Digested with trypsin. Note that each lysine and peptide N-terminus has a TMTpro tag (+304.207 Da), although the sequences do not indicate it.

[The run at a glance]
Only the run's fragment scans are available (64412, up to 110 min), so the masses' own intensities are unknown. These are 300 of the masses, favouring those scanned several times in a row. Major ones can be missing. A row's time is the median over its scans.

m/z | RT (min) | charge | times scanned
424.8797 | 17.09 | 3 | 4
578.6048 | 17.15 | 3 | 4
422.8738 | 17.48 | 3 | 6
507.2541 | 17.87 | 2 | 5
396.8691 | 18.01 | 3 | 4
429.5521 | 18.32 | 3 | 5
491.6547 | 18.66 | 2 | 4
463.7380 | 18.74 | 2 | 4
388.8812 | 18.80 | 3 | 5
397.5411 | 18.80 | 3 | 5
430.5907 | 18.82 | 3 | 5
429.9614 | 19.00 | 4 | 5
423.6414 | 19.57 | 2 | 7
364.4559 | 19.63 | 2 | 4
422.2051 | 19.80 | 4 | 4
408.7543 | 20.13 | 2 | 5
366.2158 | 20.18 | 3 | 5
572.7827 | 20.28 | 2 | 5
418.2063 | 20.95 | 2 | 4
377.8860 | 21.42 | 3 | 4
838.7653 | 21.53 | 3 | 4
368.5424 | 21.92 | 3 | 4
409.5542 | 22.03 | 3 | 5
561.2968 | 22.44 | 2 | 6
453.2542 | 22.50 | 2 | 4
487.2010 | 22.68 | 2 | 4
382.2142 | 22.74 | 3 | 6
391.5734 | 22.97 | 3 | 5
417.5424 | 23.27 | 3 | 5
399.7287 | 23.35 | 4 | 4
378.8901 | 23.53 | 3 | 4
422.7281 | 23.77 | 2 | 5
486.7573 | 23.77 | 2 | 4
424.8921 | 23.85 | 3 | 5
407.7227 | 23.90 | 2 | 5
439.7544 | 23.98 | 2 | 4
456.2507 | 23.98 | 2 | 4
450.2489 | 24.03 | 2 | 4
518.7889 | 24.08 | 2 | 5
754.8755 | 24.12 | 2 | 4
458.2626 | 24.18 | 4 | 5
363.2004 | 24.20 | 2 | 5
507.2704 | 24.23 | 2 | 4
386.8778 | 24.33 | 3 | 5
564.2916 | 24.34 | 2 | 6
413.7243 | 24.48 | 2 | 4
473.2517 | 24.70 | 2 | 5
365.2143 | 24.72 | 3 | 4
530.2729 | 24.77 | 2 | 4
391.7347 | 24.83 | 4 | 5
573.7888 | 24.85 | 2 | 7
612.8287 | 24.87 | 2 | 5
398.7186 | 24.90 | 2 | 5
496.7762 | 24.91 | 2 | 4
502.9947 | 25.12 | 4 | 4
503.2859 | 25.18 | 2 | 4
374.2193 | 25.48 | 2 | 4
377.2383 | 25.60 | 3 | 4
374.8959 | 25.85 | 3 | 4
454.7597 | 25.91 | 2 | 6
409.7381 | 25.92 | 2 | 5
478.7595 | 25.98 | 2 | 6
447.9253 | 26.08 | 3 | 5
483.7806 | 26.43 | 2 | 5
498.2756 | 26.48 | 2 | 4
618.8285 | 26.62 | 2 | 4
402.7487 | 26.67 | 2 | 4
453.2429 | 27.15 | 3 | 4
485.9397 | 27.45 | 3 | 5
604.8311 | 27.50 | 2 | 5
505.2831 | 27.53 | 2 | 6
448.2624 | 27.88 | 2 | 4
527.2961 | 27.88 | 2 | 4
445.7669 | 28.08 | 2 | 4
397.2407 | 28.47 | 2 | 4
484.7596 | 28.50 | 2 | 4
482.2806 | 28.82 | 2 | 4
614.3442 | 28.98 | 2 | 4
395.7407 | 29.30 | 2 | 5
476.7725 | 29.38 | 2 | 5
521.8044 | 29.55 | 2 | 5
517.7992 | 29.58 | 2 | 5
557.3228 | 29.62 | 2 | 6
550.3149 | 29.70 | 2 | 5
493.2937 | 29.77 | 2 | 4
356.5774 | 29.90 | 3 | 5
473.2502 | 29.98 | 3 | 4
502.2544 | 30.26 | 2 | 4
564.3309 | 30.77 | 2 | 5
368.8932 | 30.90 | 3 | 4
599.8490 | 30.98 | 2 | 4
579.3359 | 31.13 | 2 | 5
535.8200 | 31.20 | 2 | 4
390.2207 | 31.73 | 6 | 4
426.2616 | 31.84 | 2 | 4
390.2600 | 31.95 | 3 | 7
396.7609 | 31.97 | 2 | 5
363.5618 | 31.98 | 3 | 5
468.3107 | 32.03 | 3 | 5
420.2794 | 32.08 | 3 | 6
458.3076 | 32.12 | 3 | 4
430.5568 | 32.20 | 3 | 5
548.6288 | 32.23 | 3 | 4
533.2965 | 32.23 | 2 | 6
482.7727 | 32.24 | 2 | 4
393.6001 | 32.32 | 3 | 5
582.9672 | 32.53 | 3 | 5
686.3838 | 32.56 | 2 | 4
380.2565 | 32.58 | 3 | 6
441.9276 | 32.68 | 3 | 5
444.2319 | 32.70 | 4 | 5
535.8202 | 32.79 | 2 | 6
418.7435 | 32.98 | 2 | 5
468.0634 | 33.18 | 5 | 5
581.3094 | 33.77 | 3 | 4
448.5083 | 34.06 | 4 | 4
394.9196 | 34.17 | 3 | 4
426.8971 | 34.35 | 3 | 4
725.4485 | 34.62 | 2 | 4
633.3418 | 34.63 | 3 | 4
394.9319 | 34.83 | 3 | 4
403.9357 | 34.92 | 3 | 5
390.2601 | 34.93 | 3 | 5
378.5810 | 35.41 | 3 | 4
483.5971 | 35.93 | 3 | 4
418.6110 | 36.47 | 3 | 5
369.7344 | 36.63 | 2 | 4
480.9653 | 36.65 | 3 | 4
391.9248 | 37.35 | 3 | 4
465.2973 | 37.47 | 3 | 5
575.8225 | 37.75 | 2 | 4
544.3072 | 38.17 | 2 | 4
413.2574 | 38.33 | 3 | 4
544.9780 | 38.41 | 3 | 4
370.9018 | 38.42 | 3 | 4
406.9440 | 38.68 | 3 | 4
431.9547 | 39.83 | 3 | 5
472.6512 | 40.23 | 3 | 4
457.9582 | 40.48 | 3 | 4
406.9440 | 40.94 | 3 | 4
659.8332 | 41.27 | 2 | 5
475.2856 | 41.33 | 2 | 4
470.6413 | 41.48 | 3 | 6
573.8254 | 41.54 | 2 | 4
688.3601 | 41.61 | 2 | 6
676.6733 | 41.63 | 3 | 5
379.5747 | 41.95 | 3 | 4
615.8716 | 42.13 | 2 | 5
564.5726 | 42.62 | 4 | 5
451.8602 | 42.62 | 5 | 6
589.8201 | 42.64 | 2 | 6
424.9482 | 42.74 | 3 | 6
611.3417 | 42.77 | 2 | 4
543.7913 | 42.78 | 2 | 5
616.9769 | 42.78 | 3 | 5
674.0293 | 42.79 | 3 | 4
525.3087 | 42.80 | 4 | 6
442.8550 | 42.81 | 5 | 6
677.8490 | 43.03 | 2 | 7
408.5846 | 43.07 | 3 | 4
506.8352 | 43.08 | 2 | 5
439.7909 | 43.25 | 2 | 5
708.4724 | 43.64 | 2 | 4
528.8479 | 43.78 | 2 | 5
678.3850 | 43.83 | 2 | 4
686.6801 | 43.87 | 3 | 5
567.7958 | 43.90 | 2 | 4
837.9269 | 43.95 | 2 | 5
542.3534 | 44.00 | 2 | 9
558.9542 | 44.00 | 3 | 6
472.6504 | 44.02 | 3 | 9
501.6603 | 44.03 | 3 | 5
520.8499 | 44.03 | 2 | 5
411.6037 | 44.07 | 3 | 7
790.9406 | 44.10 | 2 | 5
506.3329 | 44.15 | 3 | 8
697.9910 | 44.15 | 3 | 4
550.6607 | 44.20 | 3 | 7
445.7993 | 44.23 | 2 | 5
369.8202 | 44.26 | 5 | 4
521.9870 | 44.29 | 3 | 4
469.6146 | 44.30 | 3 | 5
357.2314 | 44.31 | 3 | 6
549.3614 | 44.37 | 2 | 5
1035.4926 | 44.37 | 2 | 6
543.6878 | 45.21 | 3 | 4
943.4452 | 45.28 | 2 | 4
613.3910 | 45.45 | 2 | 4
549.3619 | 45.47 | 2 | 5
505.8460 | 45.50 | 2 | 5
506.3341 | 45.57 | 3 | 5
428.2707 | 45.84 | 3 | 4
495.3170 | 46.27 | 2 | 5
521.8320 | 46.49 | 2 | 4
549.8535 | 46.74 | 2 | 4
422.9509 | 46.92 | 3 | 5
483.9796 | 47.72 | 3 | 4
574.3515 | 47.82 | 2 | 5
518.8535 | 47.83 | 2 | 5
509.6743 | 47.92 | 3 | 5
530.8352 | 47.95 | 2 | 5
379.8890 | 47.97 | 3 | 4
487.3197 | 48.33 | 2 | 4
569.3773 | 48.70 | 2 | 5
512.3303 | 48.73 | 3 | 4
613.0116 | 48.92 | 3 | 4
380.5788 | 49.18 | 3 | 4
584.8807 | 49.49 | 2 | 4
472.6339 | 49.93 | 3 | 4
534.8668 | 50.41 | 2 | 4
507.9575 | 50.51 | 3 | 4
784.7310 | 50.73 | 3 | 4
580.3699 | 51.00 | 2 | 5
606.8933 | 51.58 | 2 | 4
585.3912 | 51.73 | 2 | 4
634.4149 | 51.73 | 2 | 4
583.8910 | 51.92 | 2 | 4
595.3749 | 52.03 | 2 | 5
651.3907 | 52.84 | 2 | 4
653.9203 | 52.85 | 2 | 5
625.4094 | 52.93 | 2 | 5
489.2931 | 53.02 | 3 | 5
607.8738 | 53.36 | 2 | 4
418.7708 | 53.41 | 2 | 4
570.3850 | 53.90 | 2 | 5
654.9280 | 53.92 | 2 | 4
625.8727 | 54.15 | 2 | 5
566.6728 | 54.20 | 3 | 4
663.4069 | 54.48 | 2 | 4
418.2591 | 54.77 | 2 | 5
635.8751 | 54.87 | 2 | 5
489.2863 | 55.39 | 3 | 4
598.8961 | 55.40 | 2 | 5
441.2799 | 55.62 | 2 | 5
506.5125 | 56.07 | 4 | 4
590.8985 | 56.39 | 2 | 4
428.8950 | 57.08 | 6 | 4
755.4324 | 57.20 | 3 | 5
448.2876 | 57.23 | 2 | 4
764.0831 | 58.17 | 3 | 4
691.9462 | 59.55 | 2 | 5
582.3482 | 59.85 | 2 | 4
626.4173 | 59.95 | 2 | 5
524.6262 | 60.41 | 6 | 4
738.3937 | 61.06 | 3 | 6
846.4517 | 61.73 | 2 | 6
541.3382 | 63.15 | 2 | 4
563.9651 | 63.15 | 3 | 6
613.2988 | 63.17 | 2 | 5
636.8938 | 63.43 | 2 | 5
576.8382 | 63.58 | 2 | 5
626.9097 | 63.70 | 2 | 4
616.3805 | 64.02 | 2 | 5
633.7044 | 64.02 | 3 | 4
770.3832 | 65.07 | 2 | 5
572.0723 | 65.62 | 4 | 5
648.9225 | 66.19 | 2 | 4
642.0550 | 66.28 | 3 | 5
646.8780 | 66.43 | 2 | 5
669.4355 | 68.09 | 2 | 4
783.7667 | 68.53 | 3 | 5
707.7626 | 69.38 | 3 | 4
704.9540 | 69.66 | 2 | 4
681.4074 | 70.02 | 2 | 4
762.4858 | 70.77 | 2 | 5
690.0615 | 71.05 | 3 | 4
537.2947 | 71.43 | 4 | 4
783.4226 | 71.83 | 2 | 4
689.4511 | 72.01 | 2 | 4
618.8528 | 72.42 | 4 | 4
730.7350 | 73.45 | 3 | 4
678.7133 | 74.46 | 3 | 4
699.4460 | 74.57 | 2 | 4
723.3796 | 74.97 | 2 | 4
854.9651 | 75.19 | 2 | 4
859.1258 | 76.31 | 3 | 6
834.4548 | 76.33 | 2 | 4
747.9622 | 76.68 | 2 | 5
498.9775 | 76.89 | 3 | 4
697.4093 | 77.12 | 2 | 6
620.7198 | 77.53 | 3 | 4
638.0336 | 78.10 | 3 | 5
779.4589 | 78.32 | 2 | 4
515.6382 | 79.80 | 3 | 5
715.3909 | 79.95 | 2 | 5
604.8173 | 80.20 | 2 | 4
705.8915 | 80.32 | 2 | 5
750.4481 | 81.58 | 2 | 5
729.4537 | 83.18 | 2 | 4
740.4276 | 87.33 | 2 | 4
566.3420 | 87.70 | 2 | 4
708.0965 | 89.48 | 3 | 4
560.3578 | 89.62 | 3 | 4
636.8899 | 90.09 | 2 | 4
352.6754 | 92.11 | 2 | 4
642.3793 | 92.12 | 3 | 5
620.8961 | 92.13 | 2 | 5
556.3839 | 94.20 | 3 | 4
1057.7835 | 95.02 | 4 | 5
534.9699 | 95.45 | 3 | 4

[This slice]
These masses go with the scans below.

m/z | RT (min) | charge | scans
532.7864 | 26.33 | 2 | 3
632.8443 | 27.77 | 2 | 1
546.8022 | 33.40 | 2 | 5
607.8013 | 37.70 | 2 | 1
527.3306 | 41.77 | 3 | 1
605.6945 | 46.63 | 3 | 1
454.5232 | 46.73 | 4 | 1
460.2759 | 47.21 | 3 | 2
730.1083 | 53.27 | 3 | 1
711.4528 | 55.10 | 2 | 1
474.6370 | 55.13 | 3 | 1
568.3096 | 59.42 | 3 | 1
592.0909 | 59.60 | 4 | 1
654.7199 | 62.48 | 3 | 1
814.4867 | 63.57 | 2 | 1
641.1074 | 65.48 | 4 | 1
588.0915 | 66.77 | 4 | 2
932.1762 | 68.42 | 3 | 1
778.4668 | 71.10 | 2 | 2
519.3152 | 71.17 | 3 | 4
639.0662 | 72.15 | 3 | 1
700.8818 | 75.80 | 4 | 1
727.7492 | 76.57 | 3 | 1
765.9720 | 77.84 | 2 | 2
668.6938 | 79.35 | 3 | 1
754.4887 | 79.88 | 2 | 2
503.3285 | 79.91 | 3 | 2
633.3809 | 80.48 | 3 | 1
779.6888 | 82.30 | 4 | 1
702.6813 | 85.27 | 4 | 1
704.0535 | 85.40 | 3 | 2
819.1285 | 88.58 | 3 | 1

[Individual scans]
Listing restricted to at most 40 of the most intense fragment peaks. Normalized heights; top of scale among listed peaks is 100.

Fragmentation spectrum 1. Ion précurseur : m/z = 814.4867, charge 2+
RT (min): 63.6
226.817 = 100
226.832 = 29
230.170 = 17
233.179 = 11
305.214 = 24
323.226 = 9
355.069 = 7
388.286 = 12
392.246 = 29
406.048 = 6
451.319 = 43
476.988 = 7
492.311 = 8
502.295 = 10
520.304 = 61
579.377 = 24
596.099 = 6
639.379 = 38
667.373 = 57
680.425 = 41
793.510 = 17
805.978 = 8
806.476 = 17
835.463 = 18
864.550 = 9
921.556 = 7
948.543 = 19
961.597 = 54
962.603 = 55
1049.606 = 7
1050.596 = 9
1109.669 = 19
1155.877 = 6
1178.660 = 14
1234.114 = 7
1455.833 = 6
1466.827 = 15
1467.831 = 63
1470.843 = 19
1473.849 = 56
Matches:
1. SQFPALTQK (0.99)
Interpreted peaks:
305.214  intact tag
392.246  b(1)
451.319  y(1)
492.311  a(2)
502.295  b(2)-H2O
520.304  b(2)
579.377  y(2)
639.379  a(3)
667.373  b(3)
680.425  y(3)
793.510  y(4)
805.978  precursor-NH3 2+
835.463  b(5)
864.550  y(5)
948.543  b(6)
961.597  y(6)
962.603  y(6) isotope

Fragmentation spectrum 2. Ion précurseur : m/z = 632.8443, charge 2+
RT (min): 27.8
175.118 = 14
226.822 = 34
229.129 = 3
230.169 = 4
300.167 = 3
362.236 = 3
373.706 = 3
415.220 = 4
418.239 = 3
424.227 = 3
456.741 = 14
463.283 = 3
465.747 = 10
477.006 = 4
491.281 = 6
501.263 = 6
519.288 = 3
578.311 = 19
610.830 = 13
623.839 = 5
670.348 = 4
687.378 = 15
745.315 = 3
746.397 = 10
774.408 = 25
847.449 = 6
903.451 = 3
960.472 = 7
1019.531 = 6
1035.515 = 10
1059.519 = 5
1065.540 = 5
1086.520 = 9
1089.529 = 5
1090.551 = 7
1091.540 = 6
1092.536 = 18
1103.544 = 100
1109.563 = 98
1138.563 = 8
Matches:
1. GESPATTAAR (0.99)
Interpreted peaks:
175.118  y(1)
229.129  y(2)-NH3
300.167  y(3)-NH3
362.236  b(1)
418.239  y(4)
463.283  a(2)
491.281  b(2)
519.288  y(5)
578.311  b(3)
623.839  precursor-H2O 2+
670.348  y(7)-NH3
687.378  y(7)
746.397  b(5)
774.408  y(8)
847.449  b(6)
903.451  y(9)
1019.531  b(8)

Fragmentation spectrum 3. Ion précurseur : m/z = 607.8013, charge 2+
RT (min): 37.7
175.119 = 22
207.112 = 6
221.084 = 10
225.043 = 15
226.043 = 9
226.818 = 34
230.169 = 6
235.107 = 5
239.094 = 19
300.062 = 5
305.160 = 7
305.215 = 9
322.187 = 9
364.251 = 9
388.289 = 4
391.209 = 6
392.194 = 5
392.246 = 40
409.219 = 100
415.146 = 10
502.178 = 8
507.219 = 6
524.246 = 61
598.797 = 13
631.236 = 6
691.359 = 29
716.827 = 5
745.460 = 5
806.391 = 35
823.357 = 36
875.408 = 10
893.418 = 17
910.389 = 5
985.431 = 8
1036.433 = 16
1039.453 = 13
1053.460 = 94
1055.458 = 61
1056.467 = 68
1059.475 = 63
Matches:
1. SPSDDSFR (0.99)
Interpreted peaks:
175.119  y(1)
207.112  SF-CO internal
235.107  SF internal
305.160  y(2)-NH3
305.215  intact tag
322.187  y(2)
364.251  a(1)
391.209  y(3)-H2O
392.194  y(3)-NH3
392.246  b(1)
409.219  y(3)
415.146  PSDD internal
502.178  PSDDS internal
507.219  y(4)-NH3
524.246  y(4)
598.797  precursor-H2O 2+
691.359  b(4)
806.391  b(5)
823.357  y(7)
875.408  b(6)-H2O
893.418  b(6)

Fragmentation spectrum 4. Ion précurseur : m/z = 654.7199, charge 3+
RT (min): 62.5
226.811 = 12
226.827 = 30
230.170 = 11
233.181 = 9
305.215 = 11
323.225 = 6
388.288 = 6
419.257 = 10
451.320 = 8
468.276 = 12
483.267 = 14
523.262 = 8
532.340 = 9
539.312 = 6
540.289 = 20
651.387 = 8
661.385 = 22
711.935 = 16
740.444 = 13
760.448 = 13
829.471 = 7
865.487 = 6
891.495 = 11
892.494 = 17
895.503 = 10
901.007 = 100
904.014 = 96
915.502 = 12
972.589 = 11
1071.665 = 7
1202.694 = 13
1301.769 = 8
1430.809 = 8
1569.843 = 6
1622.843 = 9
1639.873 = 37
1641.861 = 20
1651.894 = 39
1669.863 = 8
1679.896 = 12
Matches:
1. NLEVMVKGPGPGR (0.99)
Interpreted peaks:
305.215  intact tag
419.257  b(1)
483.267  y(5)
523.262  y(6)-NH3
532.340  b(2)
540.289  y(6)
651.387  y(10) 2+
661.385  b(3)
711.935  b(7) 2+
740.444  b(8) 2+
760.448  b(4)
891.495  b(5)
972.589  y(7)
1071.665  y(8)
1202.694  y(9)
1301.769  y(10)
1430.809  y(11)

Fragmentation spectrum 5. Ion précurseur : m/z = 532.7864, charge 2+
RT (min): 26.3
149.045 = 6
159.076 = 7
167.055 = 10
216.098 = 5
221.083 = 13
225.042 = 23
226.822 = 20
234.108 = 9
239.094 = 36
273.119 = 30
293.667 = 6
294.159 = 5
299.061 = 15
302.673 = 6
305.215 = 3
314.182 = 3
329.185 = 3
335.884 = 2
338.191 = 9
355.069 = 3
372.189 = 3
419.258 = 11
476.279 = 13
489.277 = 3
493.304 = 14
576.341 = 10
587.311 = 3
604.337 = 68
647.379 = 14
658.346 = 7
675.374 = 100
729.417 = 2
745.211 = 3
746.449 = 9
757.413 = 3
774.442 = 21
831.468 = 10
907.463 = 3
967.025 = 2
Matches:
1. NGQAVGTN (0.99)
Interpreted peaks:
159.076  GT internal
216.098  y(2)-H2O
234.108  y(2)
273.119  y(3)-H2O
305.215  intact tag
372.189  y(4)-H2O
419.258  b(1)
476.279  b(2)
576.341  a(3)
587.311  b(3)-NH3
604.337  b(3)
647.379  a(4)
658.346  b(4)-NH3
675.374  b(4)
746.449  a(5)
757.413  b(5)-NH3
774.442  b(5)
831.468  b(6)

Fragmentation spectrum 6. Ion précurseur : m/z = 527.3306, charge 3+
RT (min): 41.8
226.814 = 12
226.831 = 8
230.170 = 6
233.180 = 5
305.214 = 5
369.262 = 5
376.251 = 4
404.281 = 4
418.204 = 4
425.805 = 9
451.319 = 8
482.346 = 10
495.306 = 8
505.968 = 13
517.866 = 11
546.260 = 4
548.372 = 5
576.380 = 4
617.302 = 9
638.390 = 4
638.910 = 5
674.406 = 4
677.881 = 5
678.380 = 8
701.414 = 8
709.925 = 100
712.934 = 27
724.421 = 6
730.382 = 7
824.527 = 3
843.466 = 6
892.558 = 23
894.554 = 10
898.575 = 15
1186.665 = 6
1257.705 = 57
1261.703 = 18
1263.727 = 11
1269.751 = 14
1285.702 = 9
Matches:
1. KIIAQNER (0.90)
Interpreted peaks:
305.214  intact tag
369.262  b(1) 2+
418.204  y(3)
425.805  b(2) 2+
482.346  b(3) 2+
517.866  b(4) 2+
546.260  y(4)
617.302  y(5)
638.910  b(6) 2+
730.382  y(6)
843.466  y(7)

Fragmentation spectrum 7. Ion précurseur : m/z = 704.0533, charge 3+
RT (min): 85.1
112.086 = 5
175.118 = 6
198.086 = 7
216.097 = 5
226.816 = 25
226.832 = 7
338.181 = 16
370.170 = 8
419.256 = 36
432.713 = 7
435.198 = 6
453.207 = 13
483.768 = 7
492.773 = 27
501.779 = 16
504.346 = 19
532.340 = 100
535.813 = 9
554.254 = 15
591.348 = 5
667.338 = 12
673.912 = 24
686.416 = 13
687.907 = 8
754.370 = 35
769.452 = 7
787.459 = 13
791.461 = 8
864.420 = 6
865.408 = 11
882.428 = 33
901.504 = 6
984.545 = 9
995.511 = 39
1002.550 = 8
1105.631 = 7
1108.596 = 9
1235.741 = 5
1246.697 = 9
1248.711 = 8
Matches:
1. NIPGTNTLLQSLSEYR (0.99)
Interpreted peaks:
112.086  imm. R-NH3
175.118  y(1)
198.086  TN-H2O internal
216.097  TN internal
338.181  y(2)
370.170  PGTN internal
419.256  b(1)
432.713  y(7)-H2O 2+
504.346  a(2)
532.340  b(2)
554.254  y(4)
667.338  y(5)
686.416  b(4)
754.370  y(6)
769.452  b(5)-H2O
787.459  b(5)
864.420  y(7)-H2O
865.408  y(7)-NH3
882.428  y(7)
901.504  b(6)
984.545  b(7)-H2O
995.511  y(8)
1002.550  b(7)
1108.596  y(9)

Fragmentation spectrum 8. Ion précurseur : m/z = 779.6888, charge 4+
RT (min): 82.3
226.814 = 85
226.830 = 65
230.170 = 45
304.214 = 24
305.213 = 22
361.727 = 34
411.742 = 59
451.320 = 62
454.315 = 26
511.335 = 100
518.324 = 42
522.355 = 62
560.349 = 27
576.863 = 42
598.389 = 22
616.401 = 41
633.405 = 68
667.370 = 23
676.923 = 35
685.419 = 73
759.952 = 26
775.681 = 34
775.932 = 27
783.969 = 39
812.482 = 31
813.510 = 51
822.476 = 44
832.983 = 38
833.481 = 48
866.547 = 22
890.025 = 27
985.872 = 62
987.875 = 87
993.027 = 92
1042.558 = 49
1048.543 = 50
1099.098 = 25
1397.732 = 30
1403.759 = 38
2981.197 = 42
Matches:
1. GKLNPIGDNFIWLSDDDRK (0.90)
Interpreted peaks:
304.214  y(2) 2+
305.213  intact tag
361.727  y(3) 2+
451.320  y(1)
454.315  b(3) 2+
511.335  b(4) 2+
616.401  b(6) 2+
832.983  b(10) 2+
833.481  b(10) 2+ isotope

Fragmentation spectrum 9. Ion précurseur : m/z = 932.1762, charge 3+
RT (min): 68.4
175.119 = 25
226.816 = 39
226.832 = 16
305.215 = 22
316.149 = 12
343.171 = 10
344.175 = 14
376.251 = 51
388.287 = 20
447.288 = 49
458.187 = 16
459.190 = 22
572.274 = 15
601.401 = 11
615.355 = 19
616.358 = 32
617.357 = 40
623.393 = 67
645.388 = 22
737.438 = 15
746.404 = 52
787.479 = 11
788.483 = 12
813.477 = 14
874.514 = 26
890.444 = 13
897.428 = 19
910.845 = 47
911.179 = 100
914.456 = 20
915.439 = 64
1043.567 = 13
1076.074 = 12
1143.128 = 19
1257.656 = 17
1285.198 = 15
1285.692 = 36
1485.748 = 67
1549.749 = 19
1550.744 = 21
Matches:
1. AAPTPAKPMGPNDYM(+15.99)VIGLAR (0.85)
Interpreted peaks:
175.119  y(1)
305.215  intact tag
376.251  b(1)
447.288  b(2)
601.401  PAK internal
623.393  b(7) 2+
645.388  b(4)
737.438  b(9) 2+
813.477  b(6)
874.514  y(8)-CH4SO
910.845  precursor-CH4SO 3+
911.179  precursor-CH4SO 3+ isotope
1257.656  y(12)-CH4SO
1485.748  y(14)-CH4SO
1549.749  y(14)
1550.744  y(14) isotope

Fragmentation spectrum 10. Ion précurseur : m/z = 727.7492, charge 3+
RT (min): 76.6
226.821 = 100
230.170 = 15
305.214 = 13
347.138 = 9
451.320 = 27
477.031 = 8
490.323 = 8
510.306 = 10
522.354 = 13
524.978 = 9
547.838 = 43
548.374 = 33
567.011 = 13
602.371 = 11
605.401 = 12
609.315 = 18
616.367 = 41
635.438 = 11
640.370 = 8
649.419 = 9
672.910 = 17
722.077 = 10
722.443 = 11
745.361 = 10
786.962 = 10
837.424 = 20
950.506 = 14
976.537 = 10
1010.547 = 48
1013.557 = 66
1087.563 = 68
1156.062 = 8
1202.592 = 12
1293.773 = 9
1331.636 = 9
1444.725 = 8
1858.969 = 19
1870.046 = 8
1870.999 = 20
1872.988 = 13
Matches:
1. KLEDHIVEFWTR (0.99)
Interpreted peaks:
305.214  intact tag
490.323  b(3) 2+
547.838  b(4) 2+
609.315  y(4)
616.367  b(5) 2+
672.910  b(6) 2+
722.077  precursor-NH3 3+
722.443  b(7) 2+
786.962  b(8) 2+
837.424  y(6)
950.506  y(7)
1087.563  y(8)
1202.592  y(9)
1331.636  y(10)
1444.725  y(11)

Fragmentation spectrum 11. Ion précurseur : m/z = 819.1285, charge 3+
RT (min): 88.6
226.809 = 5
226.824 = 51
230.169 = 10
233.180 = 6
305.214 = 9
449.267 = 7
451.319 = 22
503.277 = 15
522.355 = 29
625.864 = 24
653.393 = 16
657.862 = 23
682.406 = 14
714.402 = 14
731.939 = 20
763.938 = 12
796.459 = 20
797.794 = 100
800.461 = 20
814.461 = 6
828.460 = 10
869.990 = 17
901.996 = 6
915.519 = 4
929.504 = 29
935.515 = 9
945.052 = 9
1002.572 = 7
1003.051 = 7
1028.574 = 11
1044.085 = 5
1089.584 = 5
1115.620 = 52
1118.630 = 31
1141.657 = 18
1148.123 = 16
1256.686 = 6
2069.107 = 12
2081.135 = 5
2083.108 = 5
Matches:
1. M(+15.99)DSLKDLVEFMAK (0.99)
Interpreted peaks:
305.214  intact tag
451.319  y(1)
503.277  b(2)-CH4SO
522.355  y(2)
653.393  y(3)
657.862  b(6) 2+
714.402  b(7) 2+
763.938  b(8) 2+
797.794  precursor-CH4SO 3+
800.461  y(4)
828.460  b(9) 2+
901.996  b(10) 2+
929.504  y(5)
945.052  y(11) 2+
1002.572  y(12) 2+
1028.574  y(6)
1141.657  y(7)
1256.686  y(8)

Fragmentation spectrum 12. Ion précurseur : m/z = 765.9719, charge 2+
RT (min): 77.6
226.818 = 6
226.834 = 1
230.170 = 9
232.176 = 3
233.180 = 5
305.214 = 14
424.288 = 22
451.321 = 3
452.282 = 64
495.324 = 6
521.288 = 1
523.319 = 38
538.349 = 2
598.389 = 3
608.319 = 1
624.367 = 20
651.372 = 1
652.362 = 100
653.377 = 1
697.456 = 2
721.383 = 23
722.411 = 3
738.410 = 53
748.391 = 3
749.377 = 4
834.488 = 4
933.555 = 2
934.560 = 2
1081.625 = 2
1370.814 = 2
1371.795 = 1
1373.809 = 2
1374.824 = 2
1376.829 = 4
Matches:
1. SESLIVFK (0.90)
Interpreted peaks:
305.214  intact tag
451.321  y(1)
521.288  b(2)
598.389  y(2)
608.319  b(3)
697.456  y(3)
834.488  b(5)
933.555  b(6)

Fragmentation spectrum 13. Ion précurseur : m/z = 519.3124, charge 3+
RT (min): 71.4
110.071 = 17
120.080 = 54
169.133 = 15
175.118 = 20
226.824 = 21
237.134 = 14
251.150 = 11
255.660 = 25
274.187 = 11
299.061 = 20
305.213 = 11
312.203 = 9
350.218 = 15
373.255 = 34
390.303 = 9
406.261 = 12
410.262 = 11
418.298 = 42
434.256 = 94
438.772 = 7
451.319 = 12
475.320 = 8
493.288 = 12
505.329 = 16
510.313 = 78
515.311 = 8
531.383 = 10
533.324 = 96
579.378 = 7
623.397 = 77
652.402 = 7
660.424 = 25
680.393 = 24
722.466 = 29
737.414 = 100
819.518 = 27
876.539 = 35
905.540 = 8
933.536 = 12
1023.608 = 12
Matches:
1. EVFGPVLHVVR (0.99)
Interpreted peaks:
110.071  imm. H
120.080  imm. F
175.118  y(1)
237.134  HV internal
251.150  LH internal
255.660  y(4) 2+
274.187  y(2)
305.213  intact tag
312.203  y(5) 2+
350.218  VLH internal
373.255  y(3)
406.261  a(1)
410.262  y(7) 2+
434.256  b(1)
438.772  y(8) 2+
493.288  y(4)-NH3
505.329  a(2)
510.313  y(4)
515.311  b(2)-H2O
533.324  b(2)
623.397  y(5)
652.402  a(3)
680.393  b(3)
722.466  y(6)
737.414  b(4)
819.518  y(7)
876.539  y(8)
905.540  a(6)
933.536  b(6)
1023.608  y(9)

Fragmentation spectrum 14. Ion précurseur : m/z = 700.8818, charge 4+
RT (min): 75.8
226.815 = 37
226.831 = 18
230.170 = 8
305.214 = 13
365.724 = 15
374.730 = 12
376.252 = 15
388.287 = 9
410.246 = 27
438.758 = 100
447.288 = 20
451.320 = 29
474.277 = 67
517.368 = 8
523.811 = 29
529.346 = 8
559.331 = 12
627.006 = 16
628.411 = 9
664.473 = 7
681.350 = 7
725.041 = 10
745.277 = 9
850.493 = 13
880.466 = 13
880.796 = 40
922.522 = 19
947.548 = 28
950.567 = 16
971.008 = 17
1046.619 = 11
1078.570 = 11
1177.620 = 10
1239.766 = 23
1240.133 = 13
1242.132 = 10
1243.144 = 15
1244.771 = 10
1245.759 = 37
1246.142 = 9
Matches:
1. AAPTPAKPMGPNDYMVIGLAR, carrying a sodium ion in place of a proton (+21.982 Da) at an undetermined site (0.40)
Interpreted peaks:
305.214  intact tag
376.252  b(1)
447.288  b(2)
529.346  y(5)
628.411  y(6)
922.522  y(8)
1078.570  y(17) 2+
1177.620  y(19) 2+

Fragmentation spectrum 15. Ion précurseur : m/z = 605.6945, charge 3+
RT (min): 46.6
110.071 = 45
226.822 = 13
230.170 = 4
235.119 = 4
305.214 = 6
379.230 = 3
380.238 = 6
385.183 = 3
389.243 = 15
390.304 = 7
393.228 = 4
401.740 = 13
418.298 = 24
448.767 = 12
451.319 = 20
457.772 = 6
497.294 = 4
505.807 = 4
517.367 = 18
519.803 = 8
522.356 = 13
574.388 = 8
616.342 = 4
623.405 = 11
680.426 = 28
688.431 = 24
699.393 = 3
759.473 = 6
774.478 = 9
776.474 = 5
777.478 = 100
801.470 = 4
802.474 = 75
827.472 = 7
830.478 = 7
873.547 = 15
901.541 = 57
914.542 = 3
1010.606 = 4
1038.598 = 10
Matches:
1. IVGNNVHPGTAK (0.99)
Interpreted peaks:
110.071  imm. H
235.119  HP internal
305.214  intact tag
380.238  y(5)-H2O 2+
385.183  VGNN internal
389.243  y(5) 2+
390.304  a(1)
418.298  b(1)
448.767  y(6)-H2O 2+
451.319  y(1)
457.772  y(6) 2+
517.367  b(2)
519.803  b(7) 2+
522.356  y(2)
574.388  b(3)
623.405  y(3)
680.426  y(4)
688.431  b(4)
699.393  y(11) 2+
759.473  y(5)-H2O
774.478  a(5)
777.478  y(5)
802.474  b(5)
873.547  a(6)
901.541  b(6)
914.542  y(6)
1010.606  a(7)
1038.598  b(7)

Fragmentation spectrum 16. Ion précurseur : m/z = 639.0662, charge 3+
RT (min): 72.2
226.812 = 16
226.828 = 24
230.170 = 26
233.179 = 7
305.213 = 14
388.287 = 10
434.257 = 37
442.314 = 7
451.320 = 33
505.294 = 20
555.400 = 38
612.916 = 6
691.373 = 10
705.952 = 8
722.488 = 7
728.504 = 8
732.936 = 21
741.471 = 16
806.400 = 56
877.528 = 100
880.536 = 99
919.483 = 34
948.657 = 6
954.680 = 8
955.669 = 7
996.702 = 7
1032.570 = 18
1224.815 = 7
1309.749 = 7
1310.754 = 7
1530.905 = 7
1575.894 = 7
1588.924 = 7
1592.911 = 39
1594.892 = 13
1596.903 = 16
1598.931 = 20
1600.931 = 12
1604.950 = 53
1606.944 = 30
Matches:
1. EAWDIIKK (0.99)
Interpreted peaks:
305.213  intact tag
434.257  b(1)
442.314  y(2) 2+
451.320  y(1)
505.294  b(2)
555.400  y(4) 2+
612.916  y(5) 2+
691.373  b(3)
705.952  y(6) 2+
732.936  b(7) 2+
741.471  y(7) 2+
806.400  b(4)
919.483  b(5)
996.702  y(3)
1032.570  b(6)
1224.815  y(5)

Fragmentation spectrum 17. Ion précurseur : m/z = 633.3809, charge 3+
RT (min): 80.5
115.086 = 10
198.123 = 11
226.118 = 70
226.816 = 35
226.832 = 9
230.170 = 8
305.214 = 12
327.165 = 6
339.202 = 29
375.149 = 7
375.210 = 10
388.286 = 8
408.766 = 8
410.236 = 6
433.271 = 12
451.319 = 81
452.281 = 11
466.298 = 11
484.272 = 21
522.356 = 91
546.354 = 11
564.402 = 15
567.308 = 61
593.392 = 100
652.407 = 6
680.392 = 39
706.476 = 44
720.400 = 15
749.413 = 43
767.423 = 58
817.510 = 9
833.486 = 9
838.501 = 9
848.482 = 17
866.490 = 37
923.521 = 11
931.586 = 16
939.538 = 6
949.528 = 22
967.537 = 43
Matches:
1. FDISVTPQLAAK (0.99)
Interpreted peaks:
198.123  PQ-CO internal
226.118  PQ internal
305.214  intact tag
327.165  TPQ internal
339.202  PQL internal
410.236  PQLA internal
451.319  y(1)
452.281  b(1)
466.298  y(6) 2+
522.356  y(2)
567.308  b(2)
593.392  y(3)
680.392  b(3)
706.476  y(4)
749.413  b(4)-H2O
767.423  b(4)
817.510  y(5)-NH3
838.501  a(5)
848.482  b(5)-H2O
866.490  b(5)
931.586  y(6)
939.538  a(6)
949.528  b(6)-H2O
967.537  b(6)

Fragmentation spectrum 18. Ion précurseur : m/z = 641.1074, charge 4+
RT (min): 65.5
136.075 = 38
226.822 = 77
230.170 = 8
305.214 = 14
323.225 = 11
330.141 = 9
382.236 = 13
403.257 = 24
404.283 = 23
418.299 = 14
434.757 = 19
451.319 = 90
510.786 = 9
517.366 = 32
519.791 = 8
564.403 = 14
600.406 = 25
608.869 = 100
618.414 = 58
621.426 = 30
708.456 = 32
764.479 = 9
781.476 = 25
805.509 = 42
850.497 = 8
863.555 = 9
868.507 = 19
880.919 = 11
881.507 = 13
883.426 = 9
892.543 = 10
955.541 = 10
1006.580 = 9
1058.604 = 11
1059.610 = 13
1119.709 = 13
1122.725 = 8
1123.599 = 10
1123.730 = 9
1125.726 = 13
Matches:
1. VLTYSSTASQNVNSPSGLK (0.99)
Interpreted peaks:
136.075  imm. Y
305.214  intact tag
330.141  SQN internal
403.257  y(5) 2+
404.283  b(1)
451.319  y(1)
517.366  b(2)
564.403  y(2)
600.406  b(3)-H2O
618.414  b(3)
621.426  y(3)
708.456  y(4)
781.476  b(4)
805.509  y(5)
850.497  b(5)-H2O
868.507  b(5)
892.543  y(6)
955.541  b(6)
1006.580  y(7)

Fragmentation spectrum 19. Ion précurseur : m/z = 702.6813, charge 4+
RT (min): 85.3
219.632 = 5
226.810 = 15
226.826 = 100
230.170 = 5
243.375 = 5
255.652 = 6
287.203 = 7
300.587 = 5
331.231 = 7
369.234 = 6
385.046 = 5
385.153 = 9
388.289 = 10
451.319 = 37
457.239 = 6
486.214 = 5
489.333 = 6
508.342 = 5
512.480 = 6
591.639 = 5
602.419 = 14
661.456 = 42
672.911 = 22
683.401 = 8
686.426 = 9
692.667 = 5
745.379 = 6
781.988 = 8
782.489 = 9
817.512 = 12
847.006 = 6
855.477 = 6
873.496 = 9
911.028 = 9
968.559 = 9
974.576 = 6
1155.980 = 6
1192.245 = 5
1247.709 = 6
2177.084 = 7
Matches:
1. LALTNLEAKEENLVPLK (0.90)
Interpreted peaks:
331.231  y(3) 2+
451.319  y(1)
489.333  b(2)
602.419  b(3)
661.456  y(3)
781.988  b(9) 2+
782.489  b(9) 2+ isotope
817.512  b(5)
911.028  b(11) 2+

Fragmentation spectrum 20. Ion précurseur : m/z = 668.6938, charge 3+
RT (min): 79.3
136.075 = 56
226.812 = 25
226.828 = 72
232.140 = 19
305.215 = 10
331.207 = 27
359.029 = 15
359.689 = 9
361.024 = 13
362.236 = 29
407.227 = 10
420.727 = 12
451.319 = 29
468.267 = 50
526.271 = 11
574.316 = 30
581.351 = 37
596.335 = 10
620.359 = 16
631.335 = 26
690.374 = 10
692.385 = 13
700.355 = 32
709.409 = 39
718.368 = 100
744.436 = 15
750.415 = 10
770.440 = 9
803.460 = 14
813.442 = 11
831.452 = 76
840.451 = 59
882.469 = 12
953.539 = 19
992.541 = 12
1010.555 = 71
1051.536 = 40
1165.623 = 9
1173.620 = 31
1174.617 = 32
Matches:
1. GPN(+0.98)GSLYGLMQLHVGR (0.98)
Interpreted peaks:
136.075  imm. Y
232.140  y(2)
305.215  intact tag
331.207  y(3)
362.236  b(1)
420.727  y(7) 2+
468.267  y(4)
574.316  b(3)
581.351  y(5)
631.335  b(4)
690.374  a(5)
692.385  y(6)-NH3
700.355  b(5)-H2O
709.409  y(6)
718.368  b(5)
803.460  a(6)
813.442  b(6)-H2O
831.452  b(6)
840.451  y(7)
953.539  y(8)
1010.555  y(9)
1051.536  b(8)
1173.620  y(10)
1174.617  y(10) isotope

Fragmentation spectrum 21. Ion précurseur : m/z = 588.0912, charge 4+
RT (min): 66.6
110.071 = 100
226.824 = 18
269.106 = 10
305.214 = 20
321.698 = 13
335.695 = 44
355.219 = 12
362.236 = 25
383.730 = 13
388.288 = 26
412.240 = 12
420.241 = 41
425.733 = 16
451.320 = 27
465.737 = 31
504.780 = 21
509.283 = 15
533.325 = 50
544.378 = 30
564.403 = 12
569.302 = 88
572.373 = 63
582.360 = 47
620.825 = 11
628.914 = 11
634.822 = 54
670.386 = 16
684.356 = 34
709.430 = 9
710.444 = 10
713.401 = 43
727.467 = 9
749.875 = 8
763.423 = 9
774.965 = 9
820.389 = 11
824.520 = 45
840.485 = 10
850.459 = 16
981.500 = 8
Matches:
1. DLHMEYKPYKI (0.99)
Interpreted peaks:
110.071  imm. H
305.214  intact tag
335.695  b(3) 2+
420.241  b(1)
465.737  b(5) 2+
509.283  b(7) 3+
533.325  b(2)
564.403  y(2)
628.914  y(5) 2+
670.386  b(3)
710.444  y(6) 2+
727.467  y(3)
763.423  b(7) 2+
774.965  y(7) 2+
824.520  y(4)
840.485  y(8) 2+

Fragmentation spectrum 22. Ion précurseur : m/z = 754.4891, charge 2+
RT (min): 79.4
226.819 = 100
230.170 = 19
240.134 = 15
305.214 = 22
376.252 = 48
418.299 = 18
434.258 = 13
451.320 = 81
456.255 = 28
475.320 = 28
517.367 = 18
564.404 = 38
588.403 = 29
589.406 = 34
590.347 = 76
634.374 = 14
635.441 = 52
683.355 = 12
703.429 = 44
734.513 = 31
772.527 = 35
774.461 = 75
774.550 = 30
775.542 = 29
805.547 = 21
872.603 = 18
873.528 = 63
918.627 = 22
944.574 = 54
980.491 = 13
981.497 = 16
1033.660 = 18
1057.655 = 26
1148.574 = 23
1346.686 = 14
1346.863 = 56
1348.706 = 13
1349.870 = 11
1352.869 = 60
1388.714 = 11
Matches:
1. AVDLAVALK (0.99)
Interpreted peaks:
305.214  intact tag
376.252  b(1)
451.320  y(1)
475.320  b(2)
564.404  y(2)
590.347  b(3)
635.441  y(3)
703.429  b(4)
734.513  y(4)
774.461  b(5)
805.547  y(5)
873.528  b(6)
918.627  y(6)
944.574  b(7)
1033.660  y(7)
1057.655  b(8)

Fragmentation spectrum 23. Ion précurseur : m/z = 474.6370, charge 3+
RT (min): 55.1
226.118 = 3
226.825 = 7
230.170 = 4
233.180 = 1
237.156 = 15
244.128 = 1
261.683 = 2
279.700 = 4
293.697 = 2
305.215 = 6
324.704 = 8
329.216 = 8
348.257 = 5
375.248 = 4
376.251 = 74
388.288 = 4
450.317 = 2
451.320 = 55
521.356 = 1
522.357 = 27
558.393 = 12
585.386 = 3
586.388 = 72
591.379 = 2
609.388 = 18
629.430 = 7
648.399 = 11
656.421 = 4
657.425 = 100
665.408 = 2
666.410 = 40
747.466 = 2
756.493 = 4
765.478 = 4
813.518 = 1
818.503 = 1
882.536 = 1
Matches:
1. APIAVGSAK (0.99)
Interpreted peaks:
226.118  VGS-H2O internal
244.128  VGS internal
261.683  y(2) 2+
305.215  intact tag
324.704  y(4)-H2O 2+
348.257  a(1)
376.251  b(1)
451.320  y(1)
522.357  y(2)
558.393  a(3)
586.388  b(3)
591.379  y(3)-H2O
609.388  y(3)
629.430  a(4)
648.399  y(4)-H2O
657.425  b(4)
666.410  y(4)
747.466  y(5)-H2O
756.493  b(5)
765.478  y(5)
813.518  b(6)
818.503  y(6)-H2O
882.536  b(7)-H2O

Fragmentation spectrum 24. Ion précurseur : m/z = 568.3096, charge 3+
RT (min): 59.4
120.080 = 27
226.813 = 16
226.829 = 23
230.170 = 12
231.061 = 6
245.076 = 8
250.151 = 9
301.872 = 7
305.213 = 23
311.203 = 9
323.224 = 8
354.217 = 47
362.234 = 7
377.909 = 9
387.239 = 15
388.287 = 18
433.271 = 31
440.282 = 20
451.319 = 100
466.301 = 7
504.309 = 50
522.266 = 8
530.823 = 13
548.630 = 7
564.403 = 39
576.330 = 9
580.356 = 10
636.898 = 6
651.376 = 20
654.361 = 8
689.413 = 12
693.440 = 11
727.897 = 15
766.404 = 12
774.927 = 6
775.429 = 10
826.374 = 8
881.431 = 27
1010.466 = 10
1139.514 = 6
Matches:
1. QAFDDEELK (0.99)
Interpreted peaks:
120.080  imm. F
231.061  DD internal
245.076  DE internal
305.213  intact tag
433.271  b(1)
451.319  y(1)
504.309  b(2)
564.403  y(2)
651.376  b(3)
693.440  y(3)
766.404  b(4)
881.431  b(5)
1010.466  b(6)
1139.514  b(7)

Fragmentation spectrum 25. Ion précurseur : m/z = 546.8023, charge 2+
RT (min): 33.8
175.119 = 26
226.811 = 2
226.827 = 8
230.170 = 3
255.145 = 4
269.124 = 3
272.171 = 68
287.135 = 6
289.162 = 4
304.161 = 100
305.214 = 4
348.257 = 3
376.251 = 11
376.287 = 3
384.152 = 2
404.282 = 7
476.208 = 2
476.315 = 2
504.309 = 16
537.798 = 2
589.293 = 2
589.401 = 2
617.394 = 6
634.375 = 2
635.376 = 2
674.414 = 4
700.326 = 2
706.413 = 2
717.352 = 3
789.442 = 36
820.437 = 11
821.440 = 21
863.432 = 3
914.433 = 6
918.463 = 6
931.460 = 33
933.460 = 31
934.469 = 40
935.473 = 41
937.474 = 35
Matches:
1. AQLGDER (0.99)
Interpreted peaks:
175.119  y(1)
287.135  y(2)-NH3
304.161  y(2)
305.214  intact tag
348.257  a(1)
376.251  b(1)
476.208  y(4)
476.315  a(2)
504.309  b(2)
537.798  precursor-H2O 2+
589.293  y(5)
589.401  a(3)
617.394  b(3)
674.414  b(4)
700.326  y(6)-NH3
717.352  y(6)
789.442  b(5)

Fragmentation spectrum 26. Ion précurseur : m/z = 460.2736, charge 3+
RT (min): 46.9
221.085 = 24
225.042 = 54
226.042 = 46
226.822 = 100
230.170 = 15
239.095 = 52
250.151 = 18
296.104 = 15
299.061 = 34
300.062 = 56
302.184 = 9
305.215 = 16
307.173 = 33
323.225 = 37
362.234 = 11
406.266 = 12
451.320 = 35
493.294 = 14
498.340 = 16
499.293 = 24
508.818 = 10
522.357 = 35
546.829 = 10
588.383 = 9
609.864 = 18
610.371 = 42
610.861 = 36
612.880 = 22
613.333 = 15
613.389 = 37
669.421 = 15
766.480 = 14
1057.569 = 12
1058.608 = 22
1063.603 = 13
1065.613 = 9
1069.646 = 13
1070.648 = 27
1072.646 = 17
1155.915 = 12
Matches:
1. GHNPFAK (0.99)
Interpreted peaks:
250.151  b(2) 2+
305.215  intact tag
307.173  b(3) 2+
362.234  b(1)
451.320  y(1)
499.293  b(2)
522.357  y(2)
613.333  b(3)
669.421  y(3)
766.480  y(4)

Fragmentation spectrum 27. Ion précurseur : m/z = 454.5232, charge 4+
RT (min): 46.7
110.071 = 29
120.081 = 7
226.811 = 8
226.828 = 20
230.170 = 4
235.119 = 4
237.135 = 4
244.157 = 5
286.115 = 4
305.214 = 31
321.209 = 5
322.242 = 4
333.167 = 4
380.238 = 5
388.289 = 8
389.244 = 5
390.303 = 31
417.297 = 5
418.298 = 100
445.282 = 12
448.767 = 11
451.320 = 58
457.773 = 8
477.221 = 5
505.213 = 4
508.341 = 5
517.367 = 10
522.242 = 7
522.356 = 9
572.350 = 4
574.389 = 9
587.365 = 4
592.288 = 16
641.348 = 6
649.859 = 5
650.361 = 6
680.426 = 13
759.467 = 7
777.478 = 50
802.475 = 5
The same neutral mass as scan 15, at another charge and at about the same time. Shared peaks include scan 15's b(3), b(5), y(1), y(2), y(4), y(5), y(5) 2+ and y(6) 2+.
Matches:
1. IVGNNVHPGTAK (0.99)
Interpreted peaks:
110.071  imm. H
235.119  HP internal
237.135  VH internal
286.115  GNN internal
305.214  intact tag
380.238  y(5)-H2O 2+
389.244  y(5) 2+
390.303  a(1)
418.298  b(1)
448.767  y(6)-H2O 2+
451.320  y(1)
457.773  y(6) 2+
517.367  b(2)
522.356  y(2)
574.389  b(3)
641.348  y(10)-NH3 2+
649.859  y(10) 2+
650.361  y(10) 2+ isotope
680.426  y(4)
759.467  y(5)-H2O
777.478  y(5)
802.475  b(5)

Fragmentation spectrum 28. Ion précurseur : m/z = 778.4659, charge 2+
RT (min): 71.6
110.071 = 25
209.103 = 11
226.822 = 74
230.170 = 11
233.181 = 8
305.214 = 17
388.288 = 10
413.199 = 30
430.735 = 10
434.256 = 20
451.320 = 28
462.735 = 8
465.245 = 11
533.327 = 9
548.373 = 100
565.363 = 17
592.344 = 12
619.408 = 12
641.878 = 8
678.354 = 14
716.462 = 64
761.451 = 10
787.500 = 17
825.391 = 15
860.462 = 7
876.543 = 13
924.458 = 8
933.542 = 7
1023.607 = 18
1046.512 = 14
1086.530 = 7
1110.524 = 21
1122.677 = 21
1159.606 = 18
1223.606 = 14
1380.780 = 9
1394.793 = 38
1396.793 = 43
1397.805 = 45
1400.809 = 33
Same neutral mass as scan 13, in a different charge state and at about the same time. Recurring here: scan 13's b(1), b(2), b(6), y(8) and y(9).
Matches:
1. EVFGPVLHVVR (0.99)
Interpreted peaks:
110.071  imm. H
305.214  intact tag
434.256  b(1)
533.327  b(2)
592.344  b(8) 2+
641.878  b(9) 2+
876.543  y(8)
933.542  b(6)
1023.607  y(9)
1122.677  y(10)

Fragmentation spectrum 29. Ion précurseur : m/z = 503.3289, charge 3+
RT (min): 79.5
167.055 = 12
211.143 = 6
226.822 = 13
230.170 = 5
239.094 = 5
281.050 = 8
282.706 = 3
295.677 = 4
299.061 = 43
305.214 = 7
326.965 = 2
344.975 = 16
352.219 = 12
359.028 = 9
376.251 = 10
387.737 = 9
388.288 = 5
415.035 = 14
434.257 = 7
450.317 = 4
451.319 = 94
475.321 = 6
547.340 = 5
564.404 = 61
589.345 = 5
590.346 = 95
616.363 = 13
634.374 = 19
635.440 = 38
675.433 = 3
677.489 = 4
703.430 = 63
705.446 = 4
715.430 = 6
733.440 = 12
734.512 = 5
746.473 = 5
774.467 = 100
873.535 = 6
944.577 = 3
Same neutral mass as scan 22, at another charge and at about the same time. Shared peaks include scan 22's b(4), b(5), b(6), b(7), y(1), y(2), y(3) and y(4).
Matches:
1. AVDLAVALK (0.99)
Interpreted peaks:
282.706  y(2) 2+
305.214  intact tag
376.251  b(1)
451.319  y(1)
475.321  b(2)
564.404  y(2)
590.346  b(3)
635.440  y(3)
675.433  a(4)
703.430  b(4)
734.512  y(4)
746.473  a(5)
774.467  b(5)
873.535  b(6)
944.577  b(7)

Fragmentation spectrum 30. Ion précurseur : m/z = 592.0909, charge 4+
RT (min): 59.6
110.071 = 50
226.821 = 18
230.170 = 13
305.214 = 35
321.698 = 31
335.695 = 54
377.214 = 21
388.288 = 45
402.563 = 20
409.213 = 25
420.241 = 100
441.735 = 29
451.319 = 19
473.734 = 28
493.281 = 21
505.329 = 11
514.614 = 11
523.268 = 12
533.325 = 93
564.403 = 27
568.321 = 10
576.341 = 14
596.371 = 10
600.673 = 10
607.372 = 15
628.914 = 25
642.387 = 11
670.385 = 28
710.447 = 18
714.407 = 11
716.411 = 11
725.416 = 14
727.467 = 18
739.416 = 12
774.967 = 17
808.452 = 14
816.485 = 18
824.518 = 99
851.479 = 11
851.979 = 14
Relative to scan 21, this peptide measures about 16.00 Da heavier. The peaks in common include scan 21's b(3), b(3) 2+, y(2), y(3), y(4), y(5) 2+, y(6) 2+ and y(7) 2+. Shifted by that mass, divided by the ion's charge: scan 21's b(5) 2+ to 473.734, b(7) 3+ to 514.614.
Matches:
1. DLHM(+15.99)EYKPYKI (0.99)
Interpreted peaks:
110.071  imm. H
305.214  intact tag
335.695  b(3) 2+
409.213  b(4) 2+
420.241  b(1)
473.734  b(5) 2+
505.329  a(2)
514.614  b(7) 3+
533.325  b(2)
564.403  y(2)
596.371  YK internal
628.914  y(5) 2+
642.387  a(3)
670.385  b(3)
710.447  y(6) 2+
725.416  EYK internal
727.467  y(3)
774.967  y(7) 2+
824.518  y(4)

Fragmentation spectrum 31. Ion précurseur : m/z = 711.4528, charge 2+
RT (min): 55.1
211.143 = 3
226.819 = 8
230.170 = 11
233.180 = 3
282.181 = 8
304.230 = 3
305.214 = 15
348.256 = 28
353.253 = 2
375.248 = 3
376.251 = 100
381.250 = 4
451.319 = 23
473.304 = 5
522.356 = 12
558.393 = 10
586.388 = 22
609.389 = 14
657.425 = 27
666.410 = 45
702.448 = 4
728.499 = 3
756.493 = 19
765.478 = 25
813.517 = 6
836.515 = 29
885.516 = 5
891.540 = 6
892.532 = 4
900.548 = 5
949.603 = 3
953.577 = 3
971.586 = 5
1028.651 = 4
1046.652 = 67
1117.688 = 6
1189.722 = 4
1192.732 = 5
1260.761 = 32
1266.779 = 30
The same neutral mass as scan 23, in a different charge state and at about the same time. Shared peaks include scan 23's b(4), b(5), b(6), y(1), y(2), y(3), y(4) and y(5).
Matches:
1. APIAVGSAK (0.99)
Interpreted peaks:
211.143  PI internal
282.181  PIA internal
305.214  intact tag
348.256  a(1)
376.251  b(1)
381.250  PIAV internal
451.319  y(1)
473.304  b(2)
522.356  y(2)
558.393  a(3)
586.388  b(3)
609.389  y(3)
657.425  b(4)
666.410  y(4)
702.448  precursor-H2O 2+
728.499  a(5)
756.493  b(5)
765.478  y(5)
813.517  b(6)
836.515  y(6)
900.548  b(7)
949.603  y(7)
953.577  b(8)-H2O
971.586  b(8)
1028.651  y(8)-H2O
1046.652  y(8)

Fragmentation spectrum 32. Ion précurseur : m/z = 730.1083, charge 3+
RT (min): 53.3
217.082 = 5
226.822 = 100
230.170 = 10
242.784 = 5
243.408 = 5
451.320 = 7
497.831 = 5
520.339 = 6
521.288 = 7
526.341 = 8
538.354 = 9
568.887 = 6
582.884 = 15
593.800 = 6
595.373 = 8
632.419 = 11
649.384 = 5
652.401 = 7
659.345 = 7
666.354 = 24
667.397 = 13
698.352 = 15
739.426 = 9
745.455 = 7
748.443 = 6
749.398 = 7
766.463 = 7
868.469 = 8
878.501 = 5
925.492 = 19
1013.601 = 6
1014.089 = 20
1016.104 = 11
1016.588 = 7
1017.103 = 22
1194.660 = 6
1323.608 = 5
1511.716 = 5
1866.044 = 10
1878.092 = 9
Matches:
1. GKTVGLVGESGSGK (0.98)
Interpreted peaks:
451.320  y(1)
497.831  b(4) 2+
526.341  b(5) 2+
582.884  b(6) 2+
595.373  y(3)
632.419  b(7) 2+
652.401  y(4)
739.426  y(5)
868.469  y(6)
925.492  y(7)
1194.660  y(10)

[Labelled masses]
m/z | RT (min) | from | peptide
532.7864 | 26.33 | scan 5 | NGQAVGTN
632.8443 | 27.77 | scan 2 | GESPATTAAR
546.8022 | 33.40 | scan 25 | AQLGDER
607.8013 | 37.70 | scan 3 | SPSDDSFR
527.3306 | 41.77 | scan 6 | KIIAQNER
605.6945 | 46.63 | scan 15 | IVGNNVHPGTAK
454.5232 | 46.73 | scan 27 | IVGNNVHPGTAK
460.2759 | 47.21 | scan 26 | GHNPFAK
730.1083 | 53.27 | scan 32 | GKTVGLVGESGSGK
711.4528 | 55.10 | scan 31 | APIAVGSAK
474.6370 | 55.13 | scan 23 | APIAVGSAK
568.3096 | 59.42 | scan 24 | QAFDDEELK
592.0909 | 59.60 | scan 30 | DLHM(+15.99)EYKPYKI
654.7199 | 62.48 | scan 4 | NLEVMVKGPGPGR
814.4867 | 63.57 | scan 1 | SQFPALTQK
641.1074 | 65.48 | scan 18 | VLTYSSTASQNVNSPSGLK
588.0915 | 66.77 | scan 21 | DLHMEYKPYKI
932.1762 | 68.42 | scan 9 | AAPTPAKPMGPNDYM(+15.99)VIGLAR
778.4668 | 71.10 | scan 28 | EVFGPVLHVVR
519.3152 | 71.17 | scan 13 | EVFGPVLHVVR
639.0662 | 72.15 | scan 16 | EAWDIIKK
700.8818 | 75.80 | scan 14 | AAPTPAKPMGPNDYMVIGLAR plus a sodium ion in place of a proton (+21.982 Da), site not determined (only a guess)
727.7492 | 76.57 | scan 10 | KLEDHIVEFWTR
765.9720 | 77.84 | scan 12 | SESLIVFK
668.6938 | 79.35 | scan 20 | GPN(+0.98)GSLYGLMQLHVGR
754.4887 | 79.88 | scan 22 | AVDLAVALK
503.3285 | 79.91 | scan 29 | AVDLAVALK
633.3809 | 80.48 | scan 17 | FDISVTPQLAAK
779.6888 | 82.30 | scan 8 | GKLNPIGDNFIWLSDDDRK
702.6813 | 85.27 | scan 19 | LALTNLEAKEENLVPLK
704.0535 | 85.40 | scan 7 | NIPGTNTLLQSLSEYR
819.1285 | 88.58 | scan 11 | M(+15.99)DSLKDLVEFMAK